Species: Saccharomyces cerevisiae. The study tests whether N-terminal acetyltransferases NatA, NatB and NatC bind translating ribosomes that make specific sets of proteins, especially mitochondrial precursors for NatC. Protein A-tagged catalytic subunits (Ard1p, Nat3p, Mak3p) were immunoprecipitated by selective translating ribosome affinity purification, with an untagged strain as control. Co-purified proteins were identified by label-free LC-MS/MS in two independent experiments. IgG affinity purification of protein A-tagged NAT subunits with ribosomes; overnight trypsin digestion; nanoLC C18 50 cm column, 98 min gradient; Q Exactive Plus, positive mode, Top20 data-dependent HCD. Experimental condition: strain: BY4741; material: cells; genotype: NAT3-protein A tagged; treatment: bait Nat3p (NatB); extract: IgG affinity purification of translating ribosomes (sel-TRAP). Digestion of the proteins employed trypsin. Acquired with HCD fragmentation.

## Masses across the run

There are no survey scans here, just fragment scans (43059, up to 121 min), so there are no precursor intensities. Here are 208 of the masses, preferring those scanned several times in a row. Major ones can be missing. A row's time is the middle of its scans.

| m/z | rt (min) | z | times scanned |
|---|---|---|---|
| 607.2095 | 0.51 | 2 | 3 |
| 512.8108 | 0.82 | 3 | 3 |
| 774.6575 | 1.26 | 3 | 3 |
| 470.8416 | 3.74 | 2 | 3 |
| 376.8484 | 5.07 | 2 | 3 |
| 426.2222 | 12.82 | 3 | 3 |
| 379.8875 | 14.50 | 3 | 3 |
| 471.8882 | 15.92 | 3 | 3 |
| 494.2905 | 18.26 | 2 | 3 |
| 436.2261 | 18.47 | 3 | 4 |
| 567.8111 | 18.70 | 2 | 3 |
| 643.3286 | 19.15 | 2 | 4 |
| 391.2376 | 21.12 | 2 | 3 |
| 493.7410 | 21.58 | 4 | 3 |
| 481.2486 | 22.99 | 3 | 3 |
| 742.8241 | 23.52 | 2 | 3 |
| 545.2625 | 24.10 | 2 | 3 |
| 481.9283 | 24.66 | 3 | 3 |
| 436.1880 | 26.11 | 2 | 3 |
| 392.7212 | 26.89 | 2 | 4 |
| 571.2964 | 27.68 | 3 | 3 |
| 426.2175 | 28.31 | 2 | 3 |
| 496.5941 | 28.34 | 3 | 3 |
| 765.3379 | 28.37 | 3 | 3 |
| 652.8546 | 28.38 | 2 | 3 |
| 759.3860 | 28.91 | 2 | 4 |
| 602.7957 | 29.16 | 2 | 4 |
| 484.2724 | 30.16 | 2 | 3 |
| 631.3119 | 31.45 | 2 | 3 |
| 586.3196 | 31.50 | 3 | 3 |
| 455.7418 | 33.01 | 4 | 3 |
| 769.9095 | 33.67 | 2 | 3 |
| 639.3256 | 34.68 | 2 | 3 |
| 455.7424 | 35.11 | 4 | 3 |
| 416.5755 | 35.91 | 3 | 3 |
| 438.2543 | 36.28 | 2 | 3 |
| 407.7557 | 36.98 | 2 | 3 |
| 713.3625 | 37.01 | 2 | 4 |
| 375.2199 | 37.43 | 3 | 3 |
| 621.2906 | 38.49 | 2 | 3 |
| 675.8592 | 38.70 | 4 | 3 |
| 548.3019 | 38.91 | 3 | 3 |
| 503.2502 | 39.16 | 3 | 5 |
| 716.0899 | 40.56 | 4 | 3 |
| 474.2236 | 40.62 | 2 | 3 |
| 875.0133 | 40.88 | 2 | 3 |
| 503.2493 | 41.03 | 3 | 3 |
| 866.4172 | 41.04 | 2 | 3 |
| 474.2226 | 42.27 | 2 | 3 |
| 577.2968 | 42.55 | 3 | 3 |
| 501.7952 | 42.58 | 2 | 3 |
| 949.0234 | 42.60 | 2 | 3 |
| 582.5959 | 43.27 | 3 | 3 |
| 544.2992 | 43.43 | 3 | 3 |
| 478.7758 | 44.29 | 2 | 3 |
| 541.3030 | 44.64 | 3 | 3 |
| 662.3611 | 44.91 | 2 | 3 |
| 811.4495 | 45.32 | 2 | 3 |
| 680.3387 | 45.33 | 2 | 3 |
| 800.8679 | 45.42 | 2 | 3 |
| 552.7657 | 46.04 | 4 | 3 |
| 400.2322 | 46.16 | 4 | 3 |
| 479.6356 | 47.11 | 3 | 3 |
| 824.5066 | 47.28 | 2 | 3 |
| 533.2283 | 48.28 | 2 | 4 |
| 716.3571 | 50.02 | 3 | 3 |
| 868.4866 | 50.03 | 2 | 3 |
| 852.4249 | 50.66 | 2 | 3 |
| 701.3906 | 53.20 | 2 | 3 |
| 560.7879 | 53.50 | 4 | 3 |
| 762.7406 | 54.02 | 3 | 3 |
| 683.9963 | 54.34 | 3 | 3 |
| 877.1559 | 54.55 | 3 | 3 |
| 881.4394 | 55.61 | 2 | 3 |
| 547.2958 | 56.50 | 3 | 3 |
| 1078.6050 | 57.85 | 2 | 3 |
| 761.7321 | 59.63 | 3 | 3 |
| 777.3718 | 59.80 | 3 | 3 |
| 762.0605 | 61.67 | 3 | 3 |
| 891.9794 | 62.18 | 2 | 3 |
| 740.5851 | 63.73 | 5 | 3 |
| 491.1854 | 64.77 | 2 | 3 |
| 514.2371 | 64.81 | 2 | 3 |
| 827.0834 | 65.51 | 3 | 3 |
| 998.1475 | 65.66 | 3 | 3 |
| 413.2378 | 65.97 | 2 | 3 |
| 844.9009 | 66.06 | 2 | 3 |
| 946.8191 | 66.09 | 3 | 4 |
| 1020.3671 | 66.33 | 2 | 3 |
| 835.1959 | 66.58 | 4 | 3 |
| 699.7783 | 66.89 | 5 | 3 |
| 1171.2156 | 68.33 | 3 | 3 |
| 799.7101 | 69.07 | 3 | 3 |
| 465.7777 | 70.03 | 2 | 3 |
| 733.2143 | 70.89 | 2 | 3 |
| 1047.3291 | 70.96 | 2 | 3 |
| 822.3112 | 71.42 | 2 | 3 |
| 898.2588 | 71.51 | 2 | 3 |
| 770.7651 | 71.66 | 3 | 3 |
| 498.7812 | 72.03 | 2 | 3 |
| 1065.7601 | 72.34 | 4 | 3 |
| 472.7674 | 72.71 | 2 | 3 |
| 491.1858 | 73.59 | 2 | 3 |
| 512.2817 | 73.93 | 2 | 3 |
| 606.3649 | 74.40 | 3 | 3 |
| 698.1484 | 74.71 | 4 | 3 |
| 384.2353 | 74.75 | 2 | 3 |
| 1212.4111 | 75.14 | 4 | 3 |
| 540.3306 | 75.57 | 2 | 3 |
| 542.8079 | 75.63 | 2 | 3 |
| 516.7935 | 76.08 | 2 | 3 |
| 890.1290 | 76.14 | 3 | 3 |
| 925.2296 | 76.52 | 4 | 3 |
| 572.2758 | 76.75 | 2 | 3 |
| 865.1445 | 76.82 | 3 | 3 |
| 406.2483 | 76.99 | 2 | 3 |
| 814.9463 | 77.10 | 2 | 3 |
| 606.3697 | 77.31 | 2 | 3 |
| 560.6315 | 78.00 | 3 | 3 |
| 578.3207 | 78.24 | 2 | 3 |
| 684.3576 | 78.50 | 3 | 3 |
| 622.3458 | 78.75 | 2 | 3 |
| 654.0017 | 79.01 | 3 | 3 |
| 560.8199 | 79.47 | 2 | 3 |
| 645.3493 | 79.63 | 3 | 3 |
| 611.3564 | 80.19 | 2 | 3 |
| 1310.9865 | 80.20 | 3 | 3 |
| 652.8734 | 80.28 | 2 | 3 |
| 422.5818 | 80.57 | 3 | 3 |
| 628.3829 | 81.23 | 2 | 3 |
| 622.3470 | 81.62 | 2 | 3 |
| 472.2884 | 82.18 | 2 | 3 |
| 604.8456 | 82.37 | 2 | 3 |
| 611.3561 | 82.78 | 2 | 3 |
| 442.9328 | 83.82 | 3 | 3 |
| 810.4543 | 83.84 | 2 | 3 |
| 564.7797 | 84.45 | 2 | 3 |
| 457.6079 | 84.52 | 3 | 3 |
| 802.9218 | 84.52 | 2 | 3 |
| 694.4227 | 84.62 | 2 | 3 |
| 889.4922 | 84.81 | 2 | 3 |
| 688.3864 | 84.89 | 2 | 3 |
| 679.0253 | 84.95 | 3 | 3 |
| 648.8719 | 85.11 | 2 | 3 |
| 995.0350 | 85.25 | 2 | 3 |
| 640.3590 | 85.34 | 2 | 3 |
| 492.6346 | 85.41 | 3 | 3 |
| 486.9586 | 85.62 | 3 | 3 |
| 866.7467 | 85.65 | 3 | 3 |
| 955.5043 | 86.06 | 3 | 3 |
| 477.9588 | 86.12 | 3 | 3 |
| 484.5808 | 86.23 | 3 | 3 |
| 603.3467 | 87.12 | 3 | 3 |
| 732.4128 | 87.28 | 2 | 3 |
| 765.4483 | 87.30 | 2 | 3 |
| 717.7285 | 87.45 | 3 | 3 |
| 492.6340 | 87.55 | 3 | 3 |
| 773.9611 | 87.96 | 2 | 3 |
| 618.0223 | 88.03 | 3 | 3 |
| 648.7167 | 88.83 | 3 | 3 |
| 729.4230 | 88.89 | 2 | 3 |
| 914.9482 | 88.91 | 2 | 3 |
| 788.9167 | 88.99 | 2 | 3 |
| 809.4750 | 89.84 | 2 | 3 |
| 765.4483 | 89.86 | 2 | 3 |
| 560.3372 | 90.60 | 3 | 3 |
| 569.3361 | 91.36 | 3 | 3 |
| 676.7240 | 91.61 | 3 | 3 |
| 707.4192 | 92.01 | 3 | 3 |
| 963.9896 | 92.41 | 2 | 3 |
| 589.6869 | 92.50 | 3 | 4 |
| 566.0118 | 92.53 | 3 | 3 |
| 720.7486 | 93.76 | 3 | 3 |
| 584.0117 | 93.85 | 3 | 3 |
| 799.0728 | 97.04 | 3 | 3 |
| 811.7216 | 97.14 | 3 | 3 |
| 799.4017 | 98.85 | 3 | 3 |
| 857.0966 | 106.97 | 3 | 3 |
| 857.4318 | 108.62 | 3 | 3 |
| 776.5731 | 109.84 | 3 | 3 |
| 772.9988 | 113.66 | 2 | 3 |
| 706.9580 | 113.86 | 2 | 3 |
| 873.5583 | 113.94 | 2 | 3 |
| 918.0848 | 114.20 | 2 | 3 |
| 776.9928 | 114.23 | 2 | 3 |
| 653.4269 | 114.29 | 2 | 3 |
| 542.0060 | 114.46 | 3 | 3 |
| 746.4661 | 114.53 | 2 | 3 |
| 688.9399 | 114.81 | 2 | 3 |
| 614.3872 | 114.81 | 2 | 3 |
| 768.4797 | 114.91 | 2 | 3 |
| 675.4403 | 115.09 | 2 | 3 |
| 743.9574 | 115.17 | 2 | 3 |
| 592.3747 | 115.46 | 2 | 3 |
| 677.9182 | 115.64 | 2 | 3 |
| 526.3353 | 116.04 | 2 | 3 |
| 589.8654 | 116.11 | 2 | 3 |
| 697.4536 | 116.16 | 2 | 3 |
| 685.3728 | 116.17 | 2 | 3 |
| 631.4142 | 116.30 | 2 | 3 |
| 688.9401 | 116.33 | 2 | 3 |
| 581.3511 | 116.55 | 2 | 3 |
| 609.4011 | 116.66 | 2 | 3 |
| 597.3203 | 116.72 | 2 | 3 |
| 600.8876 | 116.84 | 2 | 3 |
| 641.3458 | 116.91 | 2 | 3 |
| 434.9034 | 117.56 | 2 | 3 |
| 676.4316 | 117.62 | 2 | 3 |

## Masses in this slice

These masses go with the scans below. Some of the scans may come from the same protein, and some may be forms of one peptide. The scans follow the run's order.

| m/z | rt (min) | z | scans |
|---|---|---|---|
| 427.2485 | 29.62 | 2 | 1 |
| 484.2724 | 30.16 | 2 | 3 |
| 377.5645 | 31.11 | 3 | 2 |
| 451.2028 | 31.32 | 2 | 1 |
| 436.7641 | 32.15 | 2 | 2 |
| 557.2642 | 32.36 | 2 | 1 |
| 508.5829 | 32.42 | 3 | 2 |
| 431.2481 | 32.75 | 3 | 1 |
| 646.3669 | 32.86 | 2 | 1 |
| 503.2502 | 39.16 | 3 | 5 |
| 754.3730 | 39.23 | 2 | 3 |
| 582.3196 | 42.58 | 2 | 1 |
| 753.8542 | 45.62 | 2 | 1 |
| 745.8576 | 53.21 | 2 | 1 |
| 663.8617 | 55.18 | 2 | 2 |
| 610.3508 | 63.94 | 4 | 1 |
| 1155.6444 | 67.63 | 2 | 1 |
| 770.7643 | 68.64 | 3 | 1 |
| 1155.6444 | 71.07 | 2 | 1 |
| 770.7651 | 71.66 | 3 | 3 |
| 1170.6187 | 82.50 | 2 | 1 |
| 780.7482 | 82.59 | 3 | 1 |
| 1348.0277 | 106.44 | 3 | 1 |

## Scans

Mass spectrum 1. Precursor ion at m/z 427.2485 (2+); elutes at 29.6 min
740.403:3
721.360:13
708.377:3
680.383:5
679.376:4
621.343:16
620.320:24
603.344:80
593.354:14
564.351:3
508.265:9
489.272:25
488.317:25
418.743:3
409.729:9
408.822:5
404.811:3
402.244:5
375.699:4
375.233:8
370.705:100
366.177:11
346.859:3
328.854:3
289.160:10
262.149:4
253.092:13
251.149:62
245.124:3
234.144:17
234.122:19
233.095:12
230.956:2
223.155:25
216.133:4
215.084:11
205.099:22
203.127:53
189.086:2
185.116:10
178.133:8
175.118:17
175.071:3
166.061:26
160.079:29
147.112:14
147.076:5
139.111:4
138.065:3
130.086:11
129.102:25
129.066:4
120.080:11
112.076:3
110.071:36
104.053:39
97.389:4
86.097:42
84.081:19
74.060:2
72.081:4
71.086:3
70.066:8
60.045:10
Call: LHDLISR (prob. 99%)
Labelled peaks:
ion	m/z
y6++	370.705
y5	603.344
b2	251.149
immonium L/I	86.097
immonium H	110.071
y4	488.317
a2	223.155
y1	175.118
int. HD	253.092
b3	366.177
immonium S	60.045
y3	375.233
y2	262.149
b6	679.376
y6	740.403
y2-NH3	245.124

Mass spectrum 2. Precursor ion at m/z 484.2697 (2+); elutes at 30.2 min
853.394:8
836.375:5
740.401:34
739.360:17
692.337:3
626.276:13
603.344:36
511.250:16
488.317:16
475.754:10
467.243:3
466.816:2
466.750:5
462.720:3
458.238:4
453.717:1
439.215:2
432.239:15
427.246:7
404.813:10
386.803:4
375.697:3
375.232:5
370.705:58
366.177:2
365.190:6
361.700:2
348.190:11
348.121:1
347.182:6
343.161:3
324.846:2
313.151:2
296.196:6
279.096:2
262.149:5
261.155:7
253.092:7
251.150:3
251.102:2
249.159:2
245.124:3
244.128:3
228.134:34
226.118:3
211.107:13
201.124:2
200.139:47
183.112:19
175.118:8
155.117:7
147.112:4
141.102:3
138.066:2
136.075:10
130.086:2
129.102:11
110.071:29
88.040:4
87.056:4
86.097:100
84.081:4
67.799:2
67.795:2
Against scan 1, this peptide measures about 114.04 Da heavier. Recurring here: that scan's y1, y2, y3, y4, y5, y6 and y6++. Moved by the same mass: that scan's b2 to 365.190 (b3 here).
Call: NLHDLISR (prob. 99%)
Labelled peaks:
ion	m/z
immonium L/I	86.097
y6++	370.705
a2	200.139
y5	603.344
b2	228.134
y6	740.401
immonium H	110.071
int. IS-H2O	183.112
y4	488.317
b2-NH3	211.107
prec-NH3++	475.754
y1	175.118
int. HD	253.092
y7++	427.246
b3-H2O	347.182
b3	365.190
y3	375.232
y2	262.149
immonium D	88.040
a1	87.056
int. LH	251.150
y2-NH3	245.124
y6-H2O++	361.700
int. LHD	366.177
int. IS	201.124

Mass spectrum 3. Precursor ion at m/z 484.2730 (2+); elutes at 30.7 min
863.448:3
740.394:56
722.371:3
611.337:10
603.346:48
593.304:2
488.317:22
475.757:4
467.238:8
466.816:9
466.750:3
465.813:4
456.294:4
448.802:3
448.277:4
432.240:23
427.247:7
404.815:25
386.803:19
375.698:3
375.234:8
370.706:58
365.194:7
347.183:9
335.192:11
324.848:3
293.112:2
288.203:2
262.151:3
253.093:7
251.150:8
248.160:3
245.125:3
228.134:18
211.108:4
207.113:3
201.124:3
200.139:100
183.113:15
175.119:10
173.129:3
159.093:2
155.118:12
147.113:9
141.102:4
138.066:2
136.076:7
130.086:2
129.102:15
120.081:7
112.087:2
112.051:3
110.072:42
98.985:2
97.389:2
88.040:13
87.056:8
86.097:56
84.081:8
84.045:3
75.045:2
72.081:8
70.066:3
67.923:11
The same precursor as scan 2. The peaks in common include that scan's b3, y1, y2, y3, y4, y5, y6++ and y7++.
Call: NLHDLISR (prob. 90%)
Labelled peaks:
ion	m/z
a2	200.139
y6++	370.706
immonium L/I	86.097
y5	603.346
immonium H	110.072
y4	488.317
b2	228.134
int. IS-H2O	183.113
immonium D	88.040
y1	175.119
b3-H2O	347.183
y3	375.234
a1	87.056
int. LH	251.150
int. HD	253.093
y7++	427.247
b3	365.194
prec-NH3++	475.757
b2-NH3	211.108
int. IS	201.124
y2	262.151
y2-NH3	245.125
int. IS-CO	173.129
b5	593.304
immonium R-NH3	112.087

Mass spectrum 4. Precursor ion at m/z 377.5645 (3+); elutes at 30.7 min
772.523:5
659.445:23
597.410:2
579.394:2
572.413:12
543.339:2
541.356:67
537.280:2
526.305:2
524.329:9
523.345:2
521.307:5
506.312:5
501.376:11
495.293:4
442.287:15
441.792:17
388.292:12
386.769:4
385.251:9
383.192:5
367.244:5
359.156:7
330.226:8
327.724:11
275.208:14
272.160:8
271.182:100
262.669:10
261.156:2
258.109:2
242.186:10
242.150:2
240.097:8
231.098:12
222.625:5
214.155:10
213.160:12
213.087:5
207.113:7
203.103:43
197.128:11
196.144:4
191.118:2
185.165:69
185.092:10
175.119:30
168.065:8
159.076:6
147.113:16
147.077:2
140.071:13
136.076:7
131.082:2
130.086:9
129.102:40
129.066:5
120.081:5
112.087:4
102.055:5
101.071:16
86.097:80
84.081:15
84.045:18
Call: TEQISALLKK (prob. 99%)
Labelled peaks:
ion	m/z
immonium L/I	86.097
a2	203.103
y1-H2O	129.102
y6	659.445
immonium E-H2O	84.045
y8-H2O++	441.792
y1	147.113
immonium Q	101.071
immonium K-NH3	84.081
y8-NH3++	442.287
y2	275.208
b2	231.098
y5	572.413
y3	388.292
y4	501.376
y1-NH3	130.086
y6++	330.226
int. ISA	272.160
b3	359.156
y7	772.523
immonium E	102.055
y9-H2O++	506.312
b2-H2O	213.087
y7++	386.769

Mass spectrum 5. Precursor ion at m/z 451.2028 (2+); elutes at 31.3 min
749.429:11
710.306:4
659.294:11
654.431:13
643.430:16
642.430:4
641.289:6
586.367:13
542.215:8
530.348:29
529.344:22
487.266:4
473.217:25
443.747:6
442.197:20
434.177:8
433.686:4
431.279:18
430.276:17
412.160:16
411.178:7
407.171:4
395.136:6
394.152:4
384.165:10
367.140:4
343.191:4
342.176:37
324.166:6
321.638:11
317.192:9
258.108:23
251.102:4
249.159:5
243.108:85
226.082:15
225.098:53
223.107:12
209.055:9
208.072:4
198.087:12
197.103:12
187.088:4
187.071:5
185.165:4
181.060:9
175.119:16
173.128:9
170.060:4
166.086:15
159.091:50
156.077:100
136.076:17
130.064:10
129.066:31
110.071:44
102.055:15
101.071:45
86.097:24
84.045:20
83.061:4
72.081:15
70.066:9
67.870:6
Call: QNWMVSH (prob. 98%)
Labelled peaks:
ion	m/z
y1	156.077
b2	243.108
b2-H2O	225.098
immonium W	159.091
a1	101.071
immonium H	110.071
y3	342.176
y4	473.217
immonium Q-NH3	84.045
prec-H2O++	442.197
b3-NH3	412.160
immonium V	72.081
b2-NH3	226.082
b5	659.294
b4-H2O	542.215
b3-H2O	411.178
y3-H2O	324.166
b5-H2O	641.289

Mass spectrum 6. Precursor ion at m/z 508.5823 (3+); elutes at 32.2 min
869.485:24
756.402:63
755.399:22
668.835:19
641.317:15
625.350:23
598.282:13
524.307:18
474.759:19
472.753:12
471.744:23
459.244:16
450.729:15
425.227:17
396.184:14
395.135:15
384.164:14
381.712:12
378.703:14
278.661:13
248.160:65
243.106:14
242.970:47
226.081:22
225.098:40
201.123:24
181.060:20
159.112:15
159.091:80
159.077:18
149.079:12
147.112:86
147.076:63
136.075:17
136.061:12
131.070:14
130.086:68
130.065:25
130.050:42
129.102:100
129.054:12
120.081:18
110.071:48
Call: QNWM(+15.99)VSHTYLTK (prob. 98%)
Labelled peaks:
ion	m/z
y1-H2O	129.102
y1	147.112
immonium W	159.091
y1-NH3	130.086
y2	248.160
immonium H	110.071
b2-H2O	225.098
y5	625.350
b2-NH3	226.081
y8++	474.759
y4	524.307
immonium Y	136.075
y7++	425.227
y10++	641.317
b2	243.106
y6++	381.712

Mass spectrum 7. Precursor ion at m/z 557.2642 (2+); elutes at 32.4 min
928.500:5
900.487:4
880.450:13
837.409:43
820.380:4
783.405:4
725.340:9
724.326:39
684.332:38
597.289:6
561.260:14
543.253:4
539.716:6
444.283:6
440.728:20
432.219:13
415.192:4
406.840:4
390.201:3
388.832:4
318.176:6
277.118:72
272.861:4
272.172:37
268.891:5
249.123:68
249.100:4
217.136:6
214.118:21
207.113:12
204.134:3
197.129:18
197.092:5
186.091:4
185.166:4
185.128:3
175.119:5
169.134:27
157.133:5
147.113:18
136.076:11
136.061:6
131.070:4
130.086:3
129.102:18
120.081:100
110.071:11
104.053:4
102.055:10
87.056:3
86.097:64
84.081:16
Call: FEIYENNGK (prob. 99%)
Labelled peaks:
ion	m/z
immonium F	120.081
b2	277.118
a2	249.123
immonium L/I	86.097
y7	837.409
y6	724.326
y1	147.113
y1-H2O	129.102
immonium K-NH3	84.081
y5	561.260
y4	432.219
immonium Y	136.076
immonium E	102.055
y3	318.176
y5-H2O	543.253
y4-NH3	415.192
y7-NH3	820.380
y1-NH3	130.086
b3	390.201
immonium N	87.056
y2	204.134

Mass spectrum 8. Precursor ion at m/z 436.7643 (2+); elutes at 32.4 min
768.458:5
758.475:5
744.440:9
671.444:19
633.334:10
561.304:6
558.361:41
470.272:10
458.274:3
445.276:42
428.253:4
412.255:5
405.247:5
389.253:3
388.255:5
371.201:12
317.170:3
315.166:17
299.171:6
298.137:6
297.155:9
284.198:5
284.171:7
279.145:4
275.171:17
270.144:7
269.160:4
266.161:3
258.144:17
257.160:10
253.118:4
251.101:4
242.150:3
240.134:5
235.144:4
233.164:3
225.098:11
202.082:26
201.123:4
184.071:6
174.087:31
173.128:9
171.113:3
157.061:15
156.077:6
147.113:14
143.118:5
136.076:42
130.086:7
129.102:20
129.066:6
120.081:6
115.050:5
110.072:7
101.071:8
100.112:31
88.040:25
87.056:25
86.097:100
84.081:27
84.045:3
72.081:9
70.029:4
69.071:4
Call: NSLLGIQK (prob. 99%)
Labelled peaks:
ion	m/z
immonium L/I	86.097
y4	445.276
y5	558.361
a2	174.087
immonium K-NH3	84.081
b2	202.082
a1	87.056
y1-H2O	129.102
y6	671.444
y2	275.171
b3	315.166
y2-NH3	258.144
y1	147.113
y2-H2O	257.160
b3-H2O	297.155
int. SL-CO	173.128
immonium Q	101.071
y1-NH3	130.086
b2-H2O	184.071
b3-NH3	298.137
int. GIQ	299.171
y7	758.475
int. LG-CO	143.118
int. LGIQ	412.255
int. LLG	284.198
y3	388.255
b4	428.253
int. SL	201.123
int. LG	171.113
immonium Q-NH3	84.045
int. IQ	242.150

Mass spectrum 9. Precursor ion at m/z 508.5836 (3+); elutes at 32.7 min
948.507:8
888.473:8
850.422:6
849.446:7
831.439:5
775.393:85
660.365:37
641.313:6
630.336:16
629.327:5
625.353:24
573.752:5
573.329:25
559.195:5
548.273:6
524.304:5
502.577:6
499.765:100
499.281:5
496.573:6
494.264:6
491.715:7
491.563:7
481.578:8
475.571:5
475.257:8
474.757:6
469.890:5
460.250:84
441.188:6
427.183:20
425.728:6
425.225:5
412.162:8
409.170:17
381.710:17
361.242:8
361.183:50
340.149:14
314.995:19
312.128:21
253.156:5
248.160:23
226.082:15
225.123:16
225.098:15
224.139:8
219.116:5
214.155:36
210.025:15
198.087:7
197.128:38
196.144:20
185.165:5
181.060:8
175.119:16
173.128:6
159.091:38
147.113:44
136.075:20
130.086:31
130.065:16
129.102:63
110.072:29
Same precursor as scan 6. Shared peaks include that scan's y1, y2, y4, y5, y6++, y7++, y8++ and y10++.
Call: QNWM(+15.99)VSHTYLTK (prob. 99%)
Labelled peaks:
ion	m/z
y1-H2O	129.102
y1	147.113
immonium W	159.091
y1-NH3	130.086
immonium H	110.072
y5	625.353
y2	248.160
immonium Y	136.075
y6++	381.710
b2-NH3	226.082
b2-H2O	225.098
y8	948.507
y3	361.242
b3-NH3	412.162
y7	849.446
b8-H2O++	491.715
prec-H2O+++	502.577
y10++	641.313
y8++	474.757
y9++	548.273
b7-H2O++	441.188
y4	524.304
y7++	425.225
y7-H2O	831.439
b4-NH3	559.195

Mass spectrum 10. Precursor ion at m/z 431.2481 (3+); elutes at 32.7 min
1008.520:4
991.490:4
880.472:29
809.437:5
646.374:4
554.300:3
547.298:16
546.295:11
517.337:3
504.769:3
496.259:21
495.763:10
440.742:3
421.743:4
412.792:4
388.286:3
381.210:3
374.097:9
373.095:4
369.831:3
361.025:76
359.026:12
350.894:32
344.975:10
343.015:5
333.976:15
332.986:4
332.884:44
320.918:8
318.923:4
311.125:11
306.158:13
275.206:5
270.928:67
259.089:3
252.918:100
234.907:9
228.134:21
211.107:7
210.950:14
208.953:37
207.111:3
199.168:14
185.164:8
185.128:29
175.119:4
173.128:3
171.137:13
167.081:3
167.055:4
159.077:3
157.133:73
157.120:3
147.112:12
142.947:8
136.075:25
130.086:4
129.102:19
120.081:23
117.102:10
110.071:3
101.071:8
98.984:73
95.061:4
Call: ALVQAYEELKK (prob. 99%)
Labelled peaks:
ion	m/z
a2	157.133
b2	185.128
y7	880.472
immonium Y	136.075
y8-NH3++	496.259
y1-H2O	129.102
y1	147.112
y8-H2O++	495.763
immonium Q	101.071
y6	809.437
y2	275.206
y1-NH3	130.086
y8	1008.520
y5	646.374
y9++	554.300
y3	388.286
y7++	440.742
y4	517.337
y8++	504.769

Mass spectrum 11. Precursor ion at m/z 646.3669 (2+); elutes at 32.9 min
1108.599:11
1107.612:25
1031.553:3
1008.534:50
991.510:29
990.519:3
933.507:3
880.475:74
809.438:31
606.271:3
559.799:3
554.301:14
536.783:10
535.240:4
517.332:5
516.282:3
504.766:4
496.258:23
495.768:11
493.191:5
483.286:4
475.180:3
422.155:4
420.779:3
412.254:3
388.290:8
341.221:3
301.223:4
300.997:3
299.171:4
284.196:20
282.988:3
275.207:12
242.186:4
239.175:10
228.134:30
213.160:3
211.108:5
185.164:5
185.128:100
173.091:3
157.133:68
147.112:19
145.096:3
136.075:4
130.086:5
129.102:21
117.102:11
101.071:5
Same neutral mass as scan 10, at another charge and at about the same time. Shared peaks include scan 10's y2, y3, y4, y6, y7, y8, y8++ and y9++.
Call: ALVQAYEELKK (prob. 99%)
Labelled peaks:
ion	m/z
b2	185.128
y7	880.475
a2	157.133
y8	1008.534
y6	809.438
int. VQ	228.134
y8-NH3	991.510
y8-NH3++	496.258
y1-H2O	129.102
b3	284.196
y1	147.112
y9++	554.301
y2	275.207
y8-H2O++	495.768
y3	388.290
y4	517.332
y1-NH3	130.086
int. LV-CO	185.164
int. AYEE	493.191
immonium Q	101.071
b5	483.286
y8++	504.766
immonium Y	136.075
int. VQA	299.171
int. YEE	422.155
int. LK	242.186
int. YEEL	535.240
y8-H2O	990.519
int. LV	213.160
b4	412.254

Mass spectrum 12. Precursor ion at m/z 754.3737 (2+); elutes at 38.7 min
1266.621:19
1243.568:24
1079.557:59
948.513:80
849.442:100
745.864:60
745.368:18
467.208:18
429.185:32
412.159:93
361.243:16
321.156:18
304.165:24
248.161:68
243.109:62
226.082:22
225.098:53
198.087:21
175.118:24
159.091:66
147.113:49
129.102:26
Compared with scan 6, this peptide measures about 15.99 Da lighter. The peaks in common include scan 6's b2, y1 and y2.
Call: QNWMVSHTYLTK (prob. 99%)
Labelled peaks:
ion	m/z
y7	849.442
b3-NH3	412.159
y8	948.513
y2	248.161
immonium W	159.091
b2	243.109
prec-NH3++	745.864
y9	1079.557
b2-H2O	225.098
y1	147.113
b3	429.185
y1-H2O	129.102
b10-NH3	1243.568
b2-NH3	226.082
prec-H2O++	745.368
y3	361.243

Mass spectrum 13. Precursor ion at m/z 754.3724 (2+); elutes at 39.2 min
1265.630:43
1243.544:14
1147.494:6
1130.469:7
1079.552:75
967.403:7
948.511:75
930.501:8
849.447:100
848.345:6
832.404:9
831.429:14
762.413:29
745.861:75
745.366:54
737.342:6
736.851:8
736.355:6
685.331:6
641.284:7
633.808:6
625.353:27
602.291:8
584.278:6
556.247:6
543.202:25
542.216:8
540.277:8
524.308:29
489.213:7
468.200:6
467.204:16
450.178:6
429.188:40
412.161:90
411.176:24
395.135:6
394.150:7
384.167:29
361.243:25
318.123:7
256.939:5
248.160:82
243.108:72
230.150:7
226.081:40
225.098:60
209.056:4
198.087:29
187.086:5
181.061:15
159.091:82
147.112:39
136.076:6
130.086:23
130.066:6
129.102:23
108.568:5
Same precursor as scan 12. The peaks in common include that scan's b2, b3, y1, y2, y3, y7, y8 and y9.
Call: QNWMVSHTYLTK (prob. 99%)
Labelled peaks:
ion	m/z
y7	849.447
b3-NH3	412.161
y2	248.160
immonium W	159.091
y9	1079.552
prec-NH3++	745.861
y8	948.511
b2	243.108
b2-H2O	225.098
prec-H2O++	745.366
y10	1265.630
b2-NH3	226.081
b3	429.188
y1	147.112
y6	762.413
y4	524.308
y5	625.353
b4-NH3	543.202
y3	361.243
b3-H2O	411.176
y1-H2O	129.102
y1-NH3	130.086
b10-NH3	1243.544
y7-H2O	831.429
y9++	540.277
y8-H2O	930.501
b4-H2O	542.216
b8-NH3	967.403
b5-H2O	641.284
b9-NH3	1130.469
y2-H2O	230.150
immonium Y	136.076
b9	1147.494

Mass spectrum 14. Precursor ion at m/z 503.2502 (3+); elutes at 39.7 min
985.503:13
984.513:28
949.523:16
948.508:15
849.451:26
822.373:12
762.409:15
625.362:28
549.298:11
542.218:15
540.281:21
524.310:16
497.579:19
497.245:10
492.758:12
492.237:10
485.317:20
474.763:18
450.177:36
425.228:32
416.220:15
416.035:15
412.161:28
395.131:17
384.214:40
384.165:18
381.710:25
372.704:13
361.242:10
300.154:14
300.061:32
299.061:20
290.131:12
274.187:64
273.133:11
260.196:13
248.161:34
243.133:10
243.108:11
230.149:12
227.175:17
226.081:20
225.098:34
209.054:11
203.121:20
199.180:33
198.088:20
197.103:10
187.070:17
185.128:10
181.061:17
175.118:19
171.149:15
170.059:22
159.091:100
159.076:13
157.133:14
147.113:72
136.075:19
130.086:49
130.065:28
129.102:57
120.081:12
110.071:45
Same neutral mass as scan 13, at another charge and at about the same time. The peaks in common include that scan's y2, y3, y4, y5, y6, y7, y8 and y9++.
Call: QNWMVSHTYLTK (prob. 99%)
Labelled peaks:
ion	m/z
immonium W	159.091
y1	147.113
y1-H2O	129.102
y1-NH3	130.086
immonium H	110.071
y2	248.161
b2-H2O	225.098
y7++	425.228
b3-NH3	412.161
y5	625.362
y7	849.451
y6++	381.710
y9++	540.281
b2-NH3	226.081
immonium Y	136.075
prec-NH3+++	497.579
y8++	474.763
y4	524.310
y7-H2O++	416.220
y8	948.508
y6	762.409
b4-H2O	542.218
y6-H2O++	372.704
y2-H2O	230.149
b2	243.108
y3	361.242
prec-H2O+++	497.245

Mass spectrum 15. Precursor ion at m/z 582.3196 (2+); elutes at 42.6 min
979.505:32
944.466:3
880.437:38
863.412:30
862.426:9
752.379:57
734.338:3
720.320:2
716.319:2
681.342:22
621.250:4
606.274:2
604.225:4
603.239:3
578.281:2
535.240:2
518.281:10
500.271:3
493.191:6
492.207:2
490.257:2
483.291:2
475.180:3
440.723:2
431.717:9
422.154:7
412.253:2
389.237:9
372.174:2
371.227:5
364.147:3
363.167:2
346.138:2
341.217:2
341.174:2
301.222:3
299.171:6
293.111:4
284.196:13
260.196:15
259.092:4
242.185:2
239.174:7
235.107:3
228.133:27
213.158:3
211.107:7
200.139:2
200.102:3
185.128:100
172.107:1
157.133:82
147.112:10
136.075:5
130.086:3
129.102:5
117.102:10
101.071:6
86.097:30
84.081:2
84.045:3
Against scan 11, the neutral mass is about 128.09 Da lighter. Shared peaks include that scan's b2, b3, b4, b5 and y1. Shifted by that mass: that scan's y3 to 260.196 (y2 here), y4 to 389.237 (y3 here), y6 to 681.342 (y5 here), y7 to 752.379 (y6 here), y8 to 880.437 (y7 here).
Call: ALVQAYEELK (prob. 99%)
Labelled peaks:
ion	m/z
b2	185.128
a2	157.133
y6	752.379
y7	880.437
y8	979.505
y7-NH3	863.412
immonium L/I	86.097
int. VQ	228.133
y5	681.342
y2	260.196
b3	284.196
y1	147.112
y4	518.281
y7-H2O++	431.717
y3	389.237
y7-H2O	862.426
int. YEE	422.154
immonium Q	101.071
int. VQA	299.171
int. AYEE	493.191
y1-H2O	129.102
immonium Y	136.075
y3-H2O	371.227
int. YE	293.111
int. EE	259.092
y1-NH3	130.086
int. LV	213.158
int. AY	235.107
int. QA	200.102
immonium E-H2O	84.045
int. AYE	364.147
y4-H2O	500.271
y7++	440.723
y8++	490.257
b4	412.253
int. AYE-H2O	346.138
int. QAYE	492.207
y2-H2O	242.185
immonium K-NH3	84.081
int. VQ-CO	200.139
y5++	341.174
int. EEL	372.174
int. YEEL	535.240
int. LVQ	341.217
int. QAY	363.167
b5	483.291
int. QA-CO	172.107

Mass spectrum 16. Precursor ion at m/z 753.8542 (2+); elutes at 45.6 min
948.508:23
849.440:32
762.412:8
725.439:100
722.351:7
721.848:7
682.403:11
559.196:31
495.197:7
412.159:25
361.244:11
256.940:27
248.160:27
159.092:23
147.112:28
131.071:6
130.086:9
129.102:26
Against scan 9, this peptide measures about 17.04 Da lighter. Recurring here: that scan's y1, y2, y3, y7 and y8.
Call: (-17.03)-QNWM(+15.99)VSHTYLTK (prob. 99%)
Labelled peaks:
ion	m/z
y7	849.440
b4	559.196
y1	147.112
y2	248.160
y1-H2O	129.102
b3	412.159
y8	948.508
immonium W	159.092
y3	361.244
y1-NH3	130.086
y6	762.412
b4-CH4SO	495.197

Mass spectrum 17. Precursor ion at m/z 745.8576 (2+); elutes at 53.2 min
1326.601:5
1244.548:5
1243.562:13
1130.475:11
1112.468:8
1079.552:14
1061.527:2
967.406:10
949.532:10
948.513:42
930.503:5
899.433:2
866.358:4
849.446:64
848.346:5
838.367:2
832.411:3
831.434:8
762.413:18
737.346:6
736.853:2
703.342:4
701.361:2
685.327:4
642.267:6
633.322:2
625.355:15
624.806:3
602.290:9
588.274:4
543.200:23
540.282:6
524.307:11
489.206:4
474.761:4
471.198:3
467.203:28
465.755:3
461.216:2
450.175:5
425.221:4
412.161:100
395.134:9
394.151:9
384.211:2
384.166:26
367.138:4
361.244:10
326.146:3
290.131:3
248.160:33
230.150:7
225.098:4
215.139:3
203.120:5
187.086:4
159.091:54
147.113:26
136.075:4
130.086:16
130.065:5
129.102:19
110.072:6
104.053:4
Compared with scan 16, this peptide measures about 15.99 Da lighter. Recurring here: scan 16's b3, y1, y2, y3, y6, y7 and y8. Shifted by that mass: scan 16's b4 to 543.200.
Call: (-17.03)-QNWMVSHTYLTK (prob. 99%)
Labelled peaks:
ion	m/z
b3	412.161
y7	849.446
immonium W	159.091
y8	948.513
y2	248.160
y1	147.113
a3	384.166
b4	543.200
y1-H2O	129.102
y6	762.413
y1-NH3	130.086
y5	625.355
y9	1079.552
b10	1243.562
y4	524.307
b9	1130.475
b8	967.406
y3	361.244
b3-H2O	394.151
b3-NH3	395.134
y7-H2O	831.434
b9-H2O	1112.468
y2-H2O	230.150
prec-NH3++	737.346
y9++	540.282
immonium H	110.072
b5	642.267
y8-H2O	930.503
b11-H2O	1326.601
b7-H2O	848.346
int. SHTY	489.206
int. SH	225.098
immonium Y	136.075
b7	866.358
y8++	474.761
immonium M	104.053
int. SHT	326.146
y7-NH3	832.411
int. LT	215.139
y8-H2O++	465.755
y10-NH3++	624.806
prec-H2O++	736.853
y10++	633.322
a7	838.367

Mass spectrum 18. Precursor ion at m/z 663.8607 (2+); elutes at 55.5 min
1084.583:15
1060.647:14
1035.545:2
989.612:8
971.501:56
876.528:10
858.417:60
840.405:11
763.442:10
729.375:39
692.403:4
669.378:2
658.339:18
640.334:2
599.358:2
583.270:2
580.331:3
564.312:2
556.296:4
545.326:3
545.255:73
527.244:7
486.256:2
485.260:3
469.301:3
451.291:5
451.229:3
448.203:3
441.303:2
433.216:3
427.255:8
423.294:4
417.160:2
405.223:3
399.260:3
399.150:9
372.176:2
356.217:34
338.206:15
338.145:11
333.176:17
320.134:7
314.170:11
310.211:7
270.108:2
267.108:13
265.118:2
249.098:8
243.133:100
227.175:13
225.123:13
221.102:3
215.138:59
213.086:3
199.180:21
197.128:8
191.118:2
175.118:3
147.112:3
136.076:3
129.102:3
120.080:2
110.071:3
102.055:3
Call: ELIIEALPN(+0.98)GEK (prob. 99%)
Labelled peaks:
ion	m/z
b2	243.133
y5	545.255
y8	858.417
a2	215.138
y9	971.501
y7	729.375
b3	356.217
int. LI-CO	199.180
y6	658.339
y3	333.176
b3-H2O	338.206
y10	1084.583
b2-H2O	225.123
int. LI	227.175
int. IEA	314.170
y8-H2O	840.405
int. PN(+0.98)GE	399.150
int. IIEA	427.255
y5-H2O	527.244
b4-H2O	451.291
y1	147.112
y1-H2O	129.102
b4	469.301
a1	102.055
b5-H2O	580.331
int. PN(+0.98)	213.086
y4	448.203
y6-H2O	640.334
b6	669.378
a4	441.303
y9++	486.256
int. PN(+0.98)G	270.108

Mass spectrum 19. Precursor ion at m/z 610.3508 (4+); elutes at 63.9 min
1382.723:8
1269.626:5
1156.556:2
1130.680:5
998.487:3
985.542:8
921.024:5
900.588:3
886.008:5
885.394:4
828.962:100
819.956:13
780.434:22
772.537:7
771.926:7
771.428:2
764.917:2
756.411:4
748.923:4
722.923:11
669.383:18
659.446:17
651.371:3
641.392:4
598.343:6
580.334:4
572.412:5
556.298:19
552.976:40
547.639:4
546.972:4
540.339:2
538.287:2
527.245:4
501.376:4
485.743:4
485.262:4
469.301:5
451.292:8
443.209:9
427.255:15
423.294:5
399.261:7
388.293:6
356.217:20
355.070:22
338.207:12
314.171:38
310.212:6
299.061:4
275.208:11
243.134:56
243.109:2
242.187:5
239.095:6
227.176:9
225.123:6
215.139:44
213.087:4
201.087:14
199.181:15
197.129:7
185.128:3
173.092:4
Compared with scan 18, the neutral mass is about 1111.67 Da heavier. Shared peaks include that scan's b2, b3, b4 and b6.
Call: ELIIEALPN(+0.98)GEKTEQISALLKK (prob. 99%)
Labelled peaks:
ion	m/z
y15++	828.962
b2	243.134
a2	215.139
y15+++	552.976
int. IEA	314.171
y14++	780.434
b3	356.217
b6	669.383
y6	659.446
int. LI-CO	199.181
int. IIEA	427.255
int. EA	201.087
y15-H2O++	819.956
b3-H2O	338.207
y2	275.208
y13++	722.923
int. LI	227.176
y18++	985.542
b4-H2O	451.292
y7	772.537
y14-NH3++	771.926
y3	388.293
b2-H2O	225.123
b5	598.343
y10	1130.680
y17++	921.024
int. LK	242.187
y5	572.412
b4	469.301
int. EA-CO	173.092
y4	501.376
int. PN(+0.98)GEK	527.245
b5-H2O	580.334
a6	641.392
int. PN(+0.98)	213.087
y8	900.588
int. AL	185.128
b6-H2O	651.371
y14-H2O++	771.428

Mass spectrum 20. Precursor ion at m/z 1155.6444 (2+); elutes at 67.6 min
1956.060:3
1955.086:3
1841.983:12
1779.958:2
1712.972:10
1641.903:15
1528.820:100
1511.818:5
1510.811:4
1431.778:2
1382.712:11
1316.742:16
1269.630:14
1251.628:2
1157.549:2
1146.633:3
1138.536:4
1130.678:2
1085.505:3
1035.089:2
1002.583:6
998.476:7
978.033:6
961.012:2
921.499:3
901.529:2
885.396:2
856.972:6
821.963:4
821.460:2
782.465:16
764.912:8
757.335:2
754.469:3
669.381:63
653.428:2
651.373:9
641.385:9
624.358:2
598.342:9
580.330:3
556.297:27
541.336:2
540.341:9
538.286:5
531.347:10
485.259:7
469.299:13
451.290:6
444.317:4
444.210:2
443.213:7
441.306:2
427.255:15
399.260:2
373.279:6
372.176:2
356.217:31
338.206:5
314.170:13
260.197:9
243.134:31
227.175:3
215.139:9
Against scan 19, this peptide measures about 128.10 Da lighter. Recurring here: that scan's b2, b3, b4, b5 and b6. Moved by the same mass: that scan's y3 to 260.197 (y2 here), y4 to 373.279 (y3 here), y5 to 444.317 (y4 here), y6 to 531.347 (y5 here), y10 to 1002.583 (y9 here).
Call: ELIIEALPN(+0.98)GEKTEQISALLK (prob. 99%)
Labelled peaks:
ion	m/z
y14	1528.820
b6	669.381
b2	243.134
b3	356.217
b7	782.465
y12	1316.742
y15	1641.903
int. IIEA	427.255
int. IEA	314.170
b4	469.299
y17	1841.983
y5	531.347
b5	598.342
y2	260.197
b6-H2O	651.373
a6	641.385
a2	215.139
y14++	764.912
y3	373.279
y9	1002.583
y18++	978.033
y16++	856.972
b4-H2O	451.290
b3-H2O	338.206
y14-NH3	1511.818
y14-H2O	1510.811
y15++ 13C	821.963
y4	444.317
b5-H2O	580.330
int. LI	227.175
y17++	921.499
y18	1955.086
y7-H2O	754.469
prec-H2O++	1146.633
y15++	821.460
b16	1779.958
y10	1130.678
a4	441.306
y8	901.529
y13	1431.778

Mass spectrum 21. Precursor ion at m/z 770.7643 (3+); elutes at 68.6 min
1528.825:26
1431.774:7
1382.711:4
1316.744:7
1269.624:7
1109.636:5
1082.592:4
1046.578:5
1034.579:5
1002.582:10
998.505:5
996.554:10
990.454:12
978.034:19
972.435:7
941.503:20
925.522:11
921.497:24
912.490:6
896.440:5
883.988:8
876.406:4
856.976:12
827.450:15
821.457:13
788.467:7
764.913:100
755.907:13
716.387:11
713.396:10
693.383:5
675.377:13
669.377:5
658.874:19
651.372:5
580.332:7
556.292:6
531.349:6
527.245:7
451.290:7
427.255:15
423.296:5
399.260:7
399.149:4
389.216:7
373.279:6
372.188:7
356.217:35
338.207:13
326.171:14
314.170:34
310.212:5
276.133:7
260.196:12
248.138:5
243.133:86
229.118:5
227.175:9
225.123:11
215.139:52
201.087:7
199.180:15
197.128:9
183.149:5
The same neutral mass as scan 20, in a different charge state. Recurring here: that scan's y12, y13, y14, y14++, y15++, y16++, y17++ and y18++.
Call: ELIIEALPN(+0.98)GEKTEQISALLK (prob. 99%)
Labelled peaks:
ion	m/z
y14++	764.913
b2	243.133
a2	215.139
b3	356.217
int. IEA	314.170
y14	1528.825
y17++	921.497
y12++	658.874
y18++	978.034
int. LI-CO	199.180
int. IIEA	427.255
int. LPN(+0.98)	326.171
y14-H2O++	755.907
b3-H2O	338.207
y15++	821.457
y2	260.196
y16++	856.976
y13++	716.387
b2-H2O	225.123
y9	1002.582
int. LI	227.175
b4-H2O	451.290
y12	1316.744
y13	1431.774
b5-H2O	580.332
int. PN(+0.98)GEK	527.245
int. EA	201.087
y5	531.349
y17-H2O++	912.490
y3	373.279
y19++	1034.579
b6	669.377
b6-H2O	651.372
b20++	1082.592
int. PN(+0.98)GE	399.149

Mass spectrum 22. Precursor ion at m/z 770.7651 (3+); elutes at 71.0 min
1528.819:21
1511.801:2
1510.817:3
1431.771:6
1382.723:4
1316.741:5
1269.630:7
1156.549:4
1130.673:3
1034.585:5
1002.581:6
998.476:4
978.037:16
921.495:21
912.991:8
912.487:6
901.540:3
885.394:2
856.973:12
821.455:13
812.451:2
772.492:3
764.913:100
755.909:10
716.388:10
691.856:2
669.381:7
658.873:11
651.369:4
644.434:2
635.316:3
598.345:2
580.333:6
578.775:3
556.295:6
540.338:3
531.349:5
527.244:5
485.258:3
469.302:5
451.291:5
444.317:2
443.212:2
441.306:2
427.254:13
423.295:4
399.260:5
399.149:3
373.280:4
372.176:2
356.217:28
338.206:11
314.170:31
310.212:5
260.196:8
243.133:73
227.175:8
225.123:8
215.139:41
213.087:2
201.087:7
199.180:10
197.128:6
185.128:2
Same neutral mass as scan 20, at another charge, but 3 min later. The peaks in common include that scan's y12, y13, y14, y14++, y15++, y16++, y17++ and y18++.
Call: ELIIEALPN(+0.98)GEKTEQISALLK (prob. 99%)
Labelled peaks:
ion	m/z
y14++	764.913
b2	243.133
a2	215.139
int. IEA	314.170
b3	356.217
y14	1528.819
y17++	921.495
y18++	978.037
int. IIEA	427.254
y15++	821.455
y16++	856.973
b3-H2O	338.206
y12++	658.873
y13++	716.388
y14-H2O++	755.909
int. LI-CO	199.180
b2-H2O	225.123
y17-H2O++ 13C	912.991
y2	260.196
int. LI	227.175
b6	669.381
int. EA	201.087
y9	1002.581
y17-H2O++	912.487
b5-H2O	580.333
y13	1431.771
b4-H2O	451.291
y5	531.349
y12	1316.741
int. PN(+0.98)GEK	527.244
y19++	1034.585
b4	469.302
y3	373.280
b6-H2O	651.369
y10	1130.673
int. PN(+0.98)GE	399.149
y7	772.492
y14-H2O	1510.817
y8	901.540
y15-H2O++	812.451
y4	444.317
y14-NH3	1511.801
b5	598.345
int. PN(+0.98)	213.087
a4	441.306
y6	644.434
int. AL	185.128

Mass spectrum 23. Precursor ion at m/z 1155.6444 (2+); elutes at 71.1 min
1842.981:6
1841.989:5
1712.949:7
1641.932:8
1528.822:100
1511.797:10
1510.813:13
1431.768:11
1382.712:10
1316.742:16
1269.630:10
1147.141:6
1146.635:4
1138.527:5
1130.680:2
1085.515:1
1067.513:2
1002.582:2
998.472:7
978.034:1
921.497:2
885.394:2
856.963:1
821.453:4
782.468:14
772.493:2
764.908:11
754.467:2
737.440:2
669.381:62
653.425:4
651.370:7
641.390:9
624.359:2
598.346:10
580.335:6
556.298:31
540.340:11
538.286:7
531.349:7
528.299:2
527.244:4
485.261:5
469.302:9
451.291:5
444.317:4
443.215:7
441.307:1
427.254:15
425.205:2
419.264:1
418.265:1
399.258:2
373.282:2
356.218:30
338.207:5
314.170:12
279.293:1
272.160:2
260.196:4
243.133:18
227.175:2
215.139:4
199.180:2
The same precursor as scan 20, but 3 min later. Shared peaks include scan 20's y12, y13, y14, y14++, y15++, y17, y17++ and y18++.
Call: ELIIEALPN(+0.98)GEKTEQISALLK (prob. 99%)
Labelled peaks:
ion	m/z
y14	1528.822
b6	669.381
b3	356.218
b2	243.133
y12	1316.742
int. IIEA	427.254
b7	782.468
y14-H2O	1510.813
int. IEA	314.170
y14++	764.908
y13	1431.768
b5	598.346
y14-NH3	1511.797
a6	641.390
b4	469.302
b6-H2O	651.370
y16	1712.949
y5	531.349
prec-NH3++	1147.141
y17 13C	1842.981
b5-H2O	580.335
b4-H2O	451.291
y17	1841.989
b3-H2O	338.207
a2	215.139
y2	260.196
prec-H2O++	1146.635
y15++	821.453
int. PN(+0.98)GEK	527.244
y4	444.317
a7	754.467
y9	1002.582
y3	373.282
y10	1130.680
int. LI	227.175
int. LI-CO	199.180
y17++	921.497
int. ISA	272.160
y7	772.493
y18++	978.034
a4	441.307

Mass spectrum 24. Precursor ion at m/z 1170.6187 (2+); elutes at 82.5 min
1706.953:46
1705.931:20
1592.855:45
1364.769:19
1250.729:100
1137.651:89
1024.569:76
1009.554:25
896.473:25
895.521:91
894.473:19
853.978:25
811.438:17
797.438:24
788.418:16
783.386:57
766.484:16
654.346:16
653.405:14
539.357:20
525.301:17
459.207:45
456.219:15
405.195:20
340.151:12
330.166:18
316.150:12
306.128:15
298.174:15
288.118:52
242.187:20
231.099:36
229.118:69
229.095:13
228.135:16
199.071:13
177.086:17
Call: KLPSINLEELLNNNLTEVESA (prob. 99%)
Labelled peaks:
ion	m/z
b11	1250.729
b8	895.521
b10	1137.651
b9	1024.569
int. EV	229.118
y3-H2O	288.118
b14	1592.855
int. TEVE	459.207
int. TE	231.099
b18-NH3++	1009.554
b2	242.187
b15	1705.931
y4	405.195
b5	539.357
b12	1364.769
int. TEV	330.166
int. PSINL	525.301
y2	177.086
int. PSINLE	654.346
b7	766.484
int. IN	228.135
b14-NH3++	788.418
y3	306.128
int. LNNN	456.219
int. LPS	298.174
b6	653.405
int. VES	316.150

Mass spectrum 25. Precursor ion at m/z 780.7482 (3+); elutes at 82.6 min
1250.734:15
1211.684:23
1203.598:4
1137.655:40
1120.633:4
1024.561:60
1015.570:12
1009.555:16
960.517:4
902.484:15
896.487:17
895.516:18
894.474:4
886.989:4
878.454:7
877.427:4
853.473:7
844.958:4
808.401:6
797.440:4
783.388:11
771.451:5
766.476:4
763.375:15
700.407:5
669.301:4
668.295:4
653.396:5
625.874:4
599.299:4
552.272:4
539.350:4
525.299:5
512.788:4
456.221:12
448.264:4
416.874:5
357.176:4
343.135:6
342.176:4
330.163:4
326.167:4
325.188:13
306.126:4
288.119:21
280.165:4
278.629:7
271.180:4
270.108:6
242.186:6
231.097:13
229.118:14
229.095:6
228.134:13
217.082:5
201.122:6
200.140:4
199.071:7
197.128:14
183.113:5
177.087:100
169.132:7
The same neutral mass as scan 24, at another charge and at about the same time. The peaks in common include that scan's b6, b7, b8, b9, b10, b11, y2 and y3.
Call: KLPSINLEELLNNNLTEVESA (prob. 99%)
Labelled peaks:
ion	m/z
y2	177.087
b9	1024.561
b10	1137.655
y3-H2O	288.119
b8	895.516
b18-NH3++	1009.555
b11	1250.734
int. EV	229.118
int. IN	228.134
int. TE	231.097
int. LNNN	456.221
int. ES-H2O	199.071
b15++	853.473
int. NNN	343.135
b2	242.186
int. NN	229.095
int. SI	201.122
int. PSINL	525.299
b6	653.396
int. ES	217.082
int. SI-H2O	183.113
int. IN-CO	200.140
b5	539.350
b10-NH3	1120.633
b8++	448.264
y3	306.126
int. NLE	357.176
y11	1203.598
b15-NH3++	844.958
b9++	512.788
int. LNN	342.176
b7	766.476
int. TEV	330.163
b11++	625.874

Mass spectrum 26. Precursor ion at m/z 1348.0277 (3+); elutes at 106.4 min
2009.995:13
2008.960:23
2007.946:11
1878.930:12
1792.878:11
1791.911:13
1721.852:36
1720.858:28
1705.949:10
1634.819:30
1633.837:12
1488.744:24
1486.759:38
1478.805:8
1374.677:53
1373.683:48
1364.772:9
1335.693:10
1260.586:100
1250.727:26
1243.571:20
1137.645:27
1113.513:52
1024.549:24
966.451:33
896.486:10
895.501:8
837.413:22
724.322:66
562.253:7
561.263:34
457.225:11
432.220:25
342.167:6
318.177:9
Against scan 24, the neutral mass is about 1701.84 Da heavier. The peaks in common include scan 24's b9, b10, b11, b12 and b15. Shifted by that mass: scan 24's y2 to 1878.930 (y16 here), y3 to 2007.946 (y17 here).
Call: KLPSINLEELLNNNLTEVESASFLIFFEIYENNGK (prob. 99%)
Labelled peaks:
ion	m/z
y10	1260.586
y6	724.322
y11 13C	1374.677
y9	1113.513
y11	1373.683
y12	1486.759
y14 13C	1721.852
y5	561.263
y8	966.451
y14	1720.858
b10	1137.645
b11	1250.727
y4	432.220
b9	1024.549
y17 13C	2008.960
y7	837.413
y10-NH3	1243.571
y15	1791.911
y13	1633.837
y16	1878.930
y17	2007.946
b15	1705.949
y3	318.177
b12	1364.772
b13	1478.805
b16-NH3++	895.501

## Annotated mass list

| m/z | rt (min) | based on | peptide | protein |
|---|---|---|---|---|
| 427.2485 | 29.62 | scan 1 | LHDLISR | MDM20 |
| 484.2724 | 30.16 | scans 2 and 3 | NLHDLISR | MDM20 |
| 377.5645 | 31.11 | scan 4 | TEQISALLKK | MDM20 |
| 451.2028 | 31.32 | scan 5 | QNWMVSH | MDM20 |
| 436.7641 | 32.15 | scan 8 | NSLLGIQK | MDM20 |
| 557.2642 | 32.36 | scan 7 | FEIYENNGK | MDM20 |
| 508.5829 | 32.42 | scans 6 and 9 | QNWM(+15.99)VSHTYLTK | MDM20 |
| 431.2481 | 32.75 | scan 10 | ALVQAYEELKK | MDM20 |
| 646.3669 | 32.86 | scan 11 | ALVQAYEELKK | MDM20 |
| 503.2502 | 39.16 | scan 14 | QNWMVSHTYLTK | MDM20 |
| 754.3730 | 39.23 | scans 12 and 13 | QNWMVSHTYLTK | MDM20 |
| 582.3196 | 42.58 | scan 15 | ALVQAYEELK | MDM20 |
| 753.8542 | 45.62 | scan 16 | (-17.03)-QNWM(+15.99)VSHTYLTK | MDM20 |
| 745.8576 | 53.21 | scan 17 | (-17.03)-QNWMVSHTYLTK | MDM20 |
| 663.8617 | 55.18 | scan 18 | ELIIEALPN(+0.98)GEK | MDM20 |
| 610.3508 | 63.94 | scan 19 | ELIIEALPN(+0.98)GEKTEQISALLKK | MDM20 |
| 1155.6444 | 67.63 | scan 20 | ELIIEALPN(+0.98)GEKTEQISALLK | MDM20 |
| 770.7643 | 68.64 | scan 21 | ELIIEALPN(+0.98)GEKTEQISALLK | MDM20 |
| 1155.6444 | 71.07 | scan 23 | ELIIEALPN(+0.98)GEKTEQISALLK | MDM20 |
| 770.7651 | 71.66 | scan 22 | ELIIEALPN(+0.98)GEKTEQISALLK | MDM20 |
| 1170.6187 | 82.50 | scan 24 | KLPSINLEELLNNNLTEVESA | MDM20 |
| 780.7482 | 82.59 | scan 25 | KLPSINLEELLNNNLTEVESA | MDM20 |
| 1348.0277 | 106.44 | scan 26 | KLPSINLEELLNNNLTEVESASFLIFFEIYENNGK | MDM20 |

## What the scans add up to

- Scans 1, 2, 3, 4, 5, 6, 7, 8, 9, 10, 11, 12, 13, 14, 15, 16, 17, 18, 19, 20, 21, 22, 23, 24, 25 and 26: 14 peptides of N-terminal acetyltransferase B complex subunit MDM20 (MDM20, Q12387). These scans cover residues 625-688, 698-709, 752-762 and 784-791 of its 796 residues.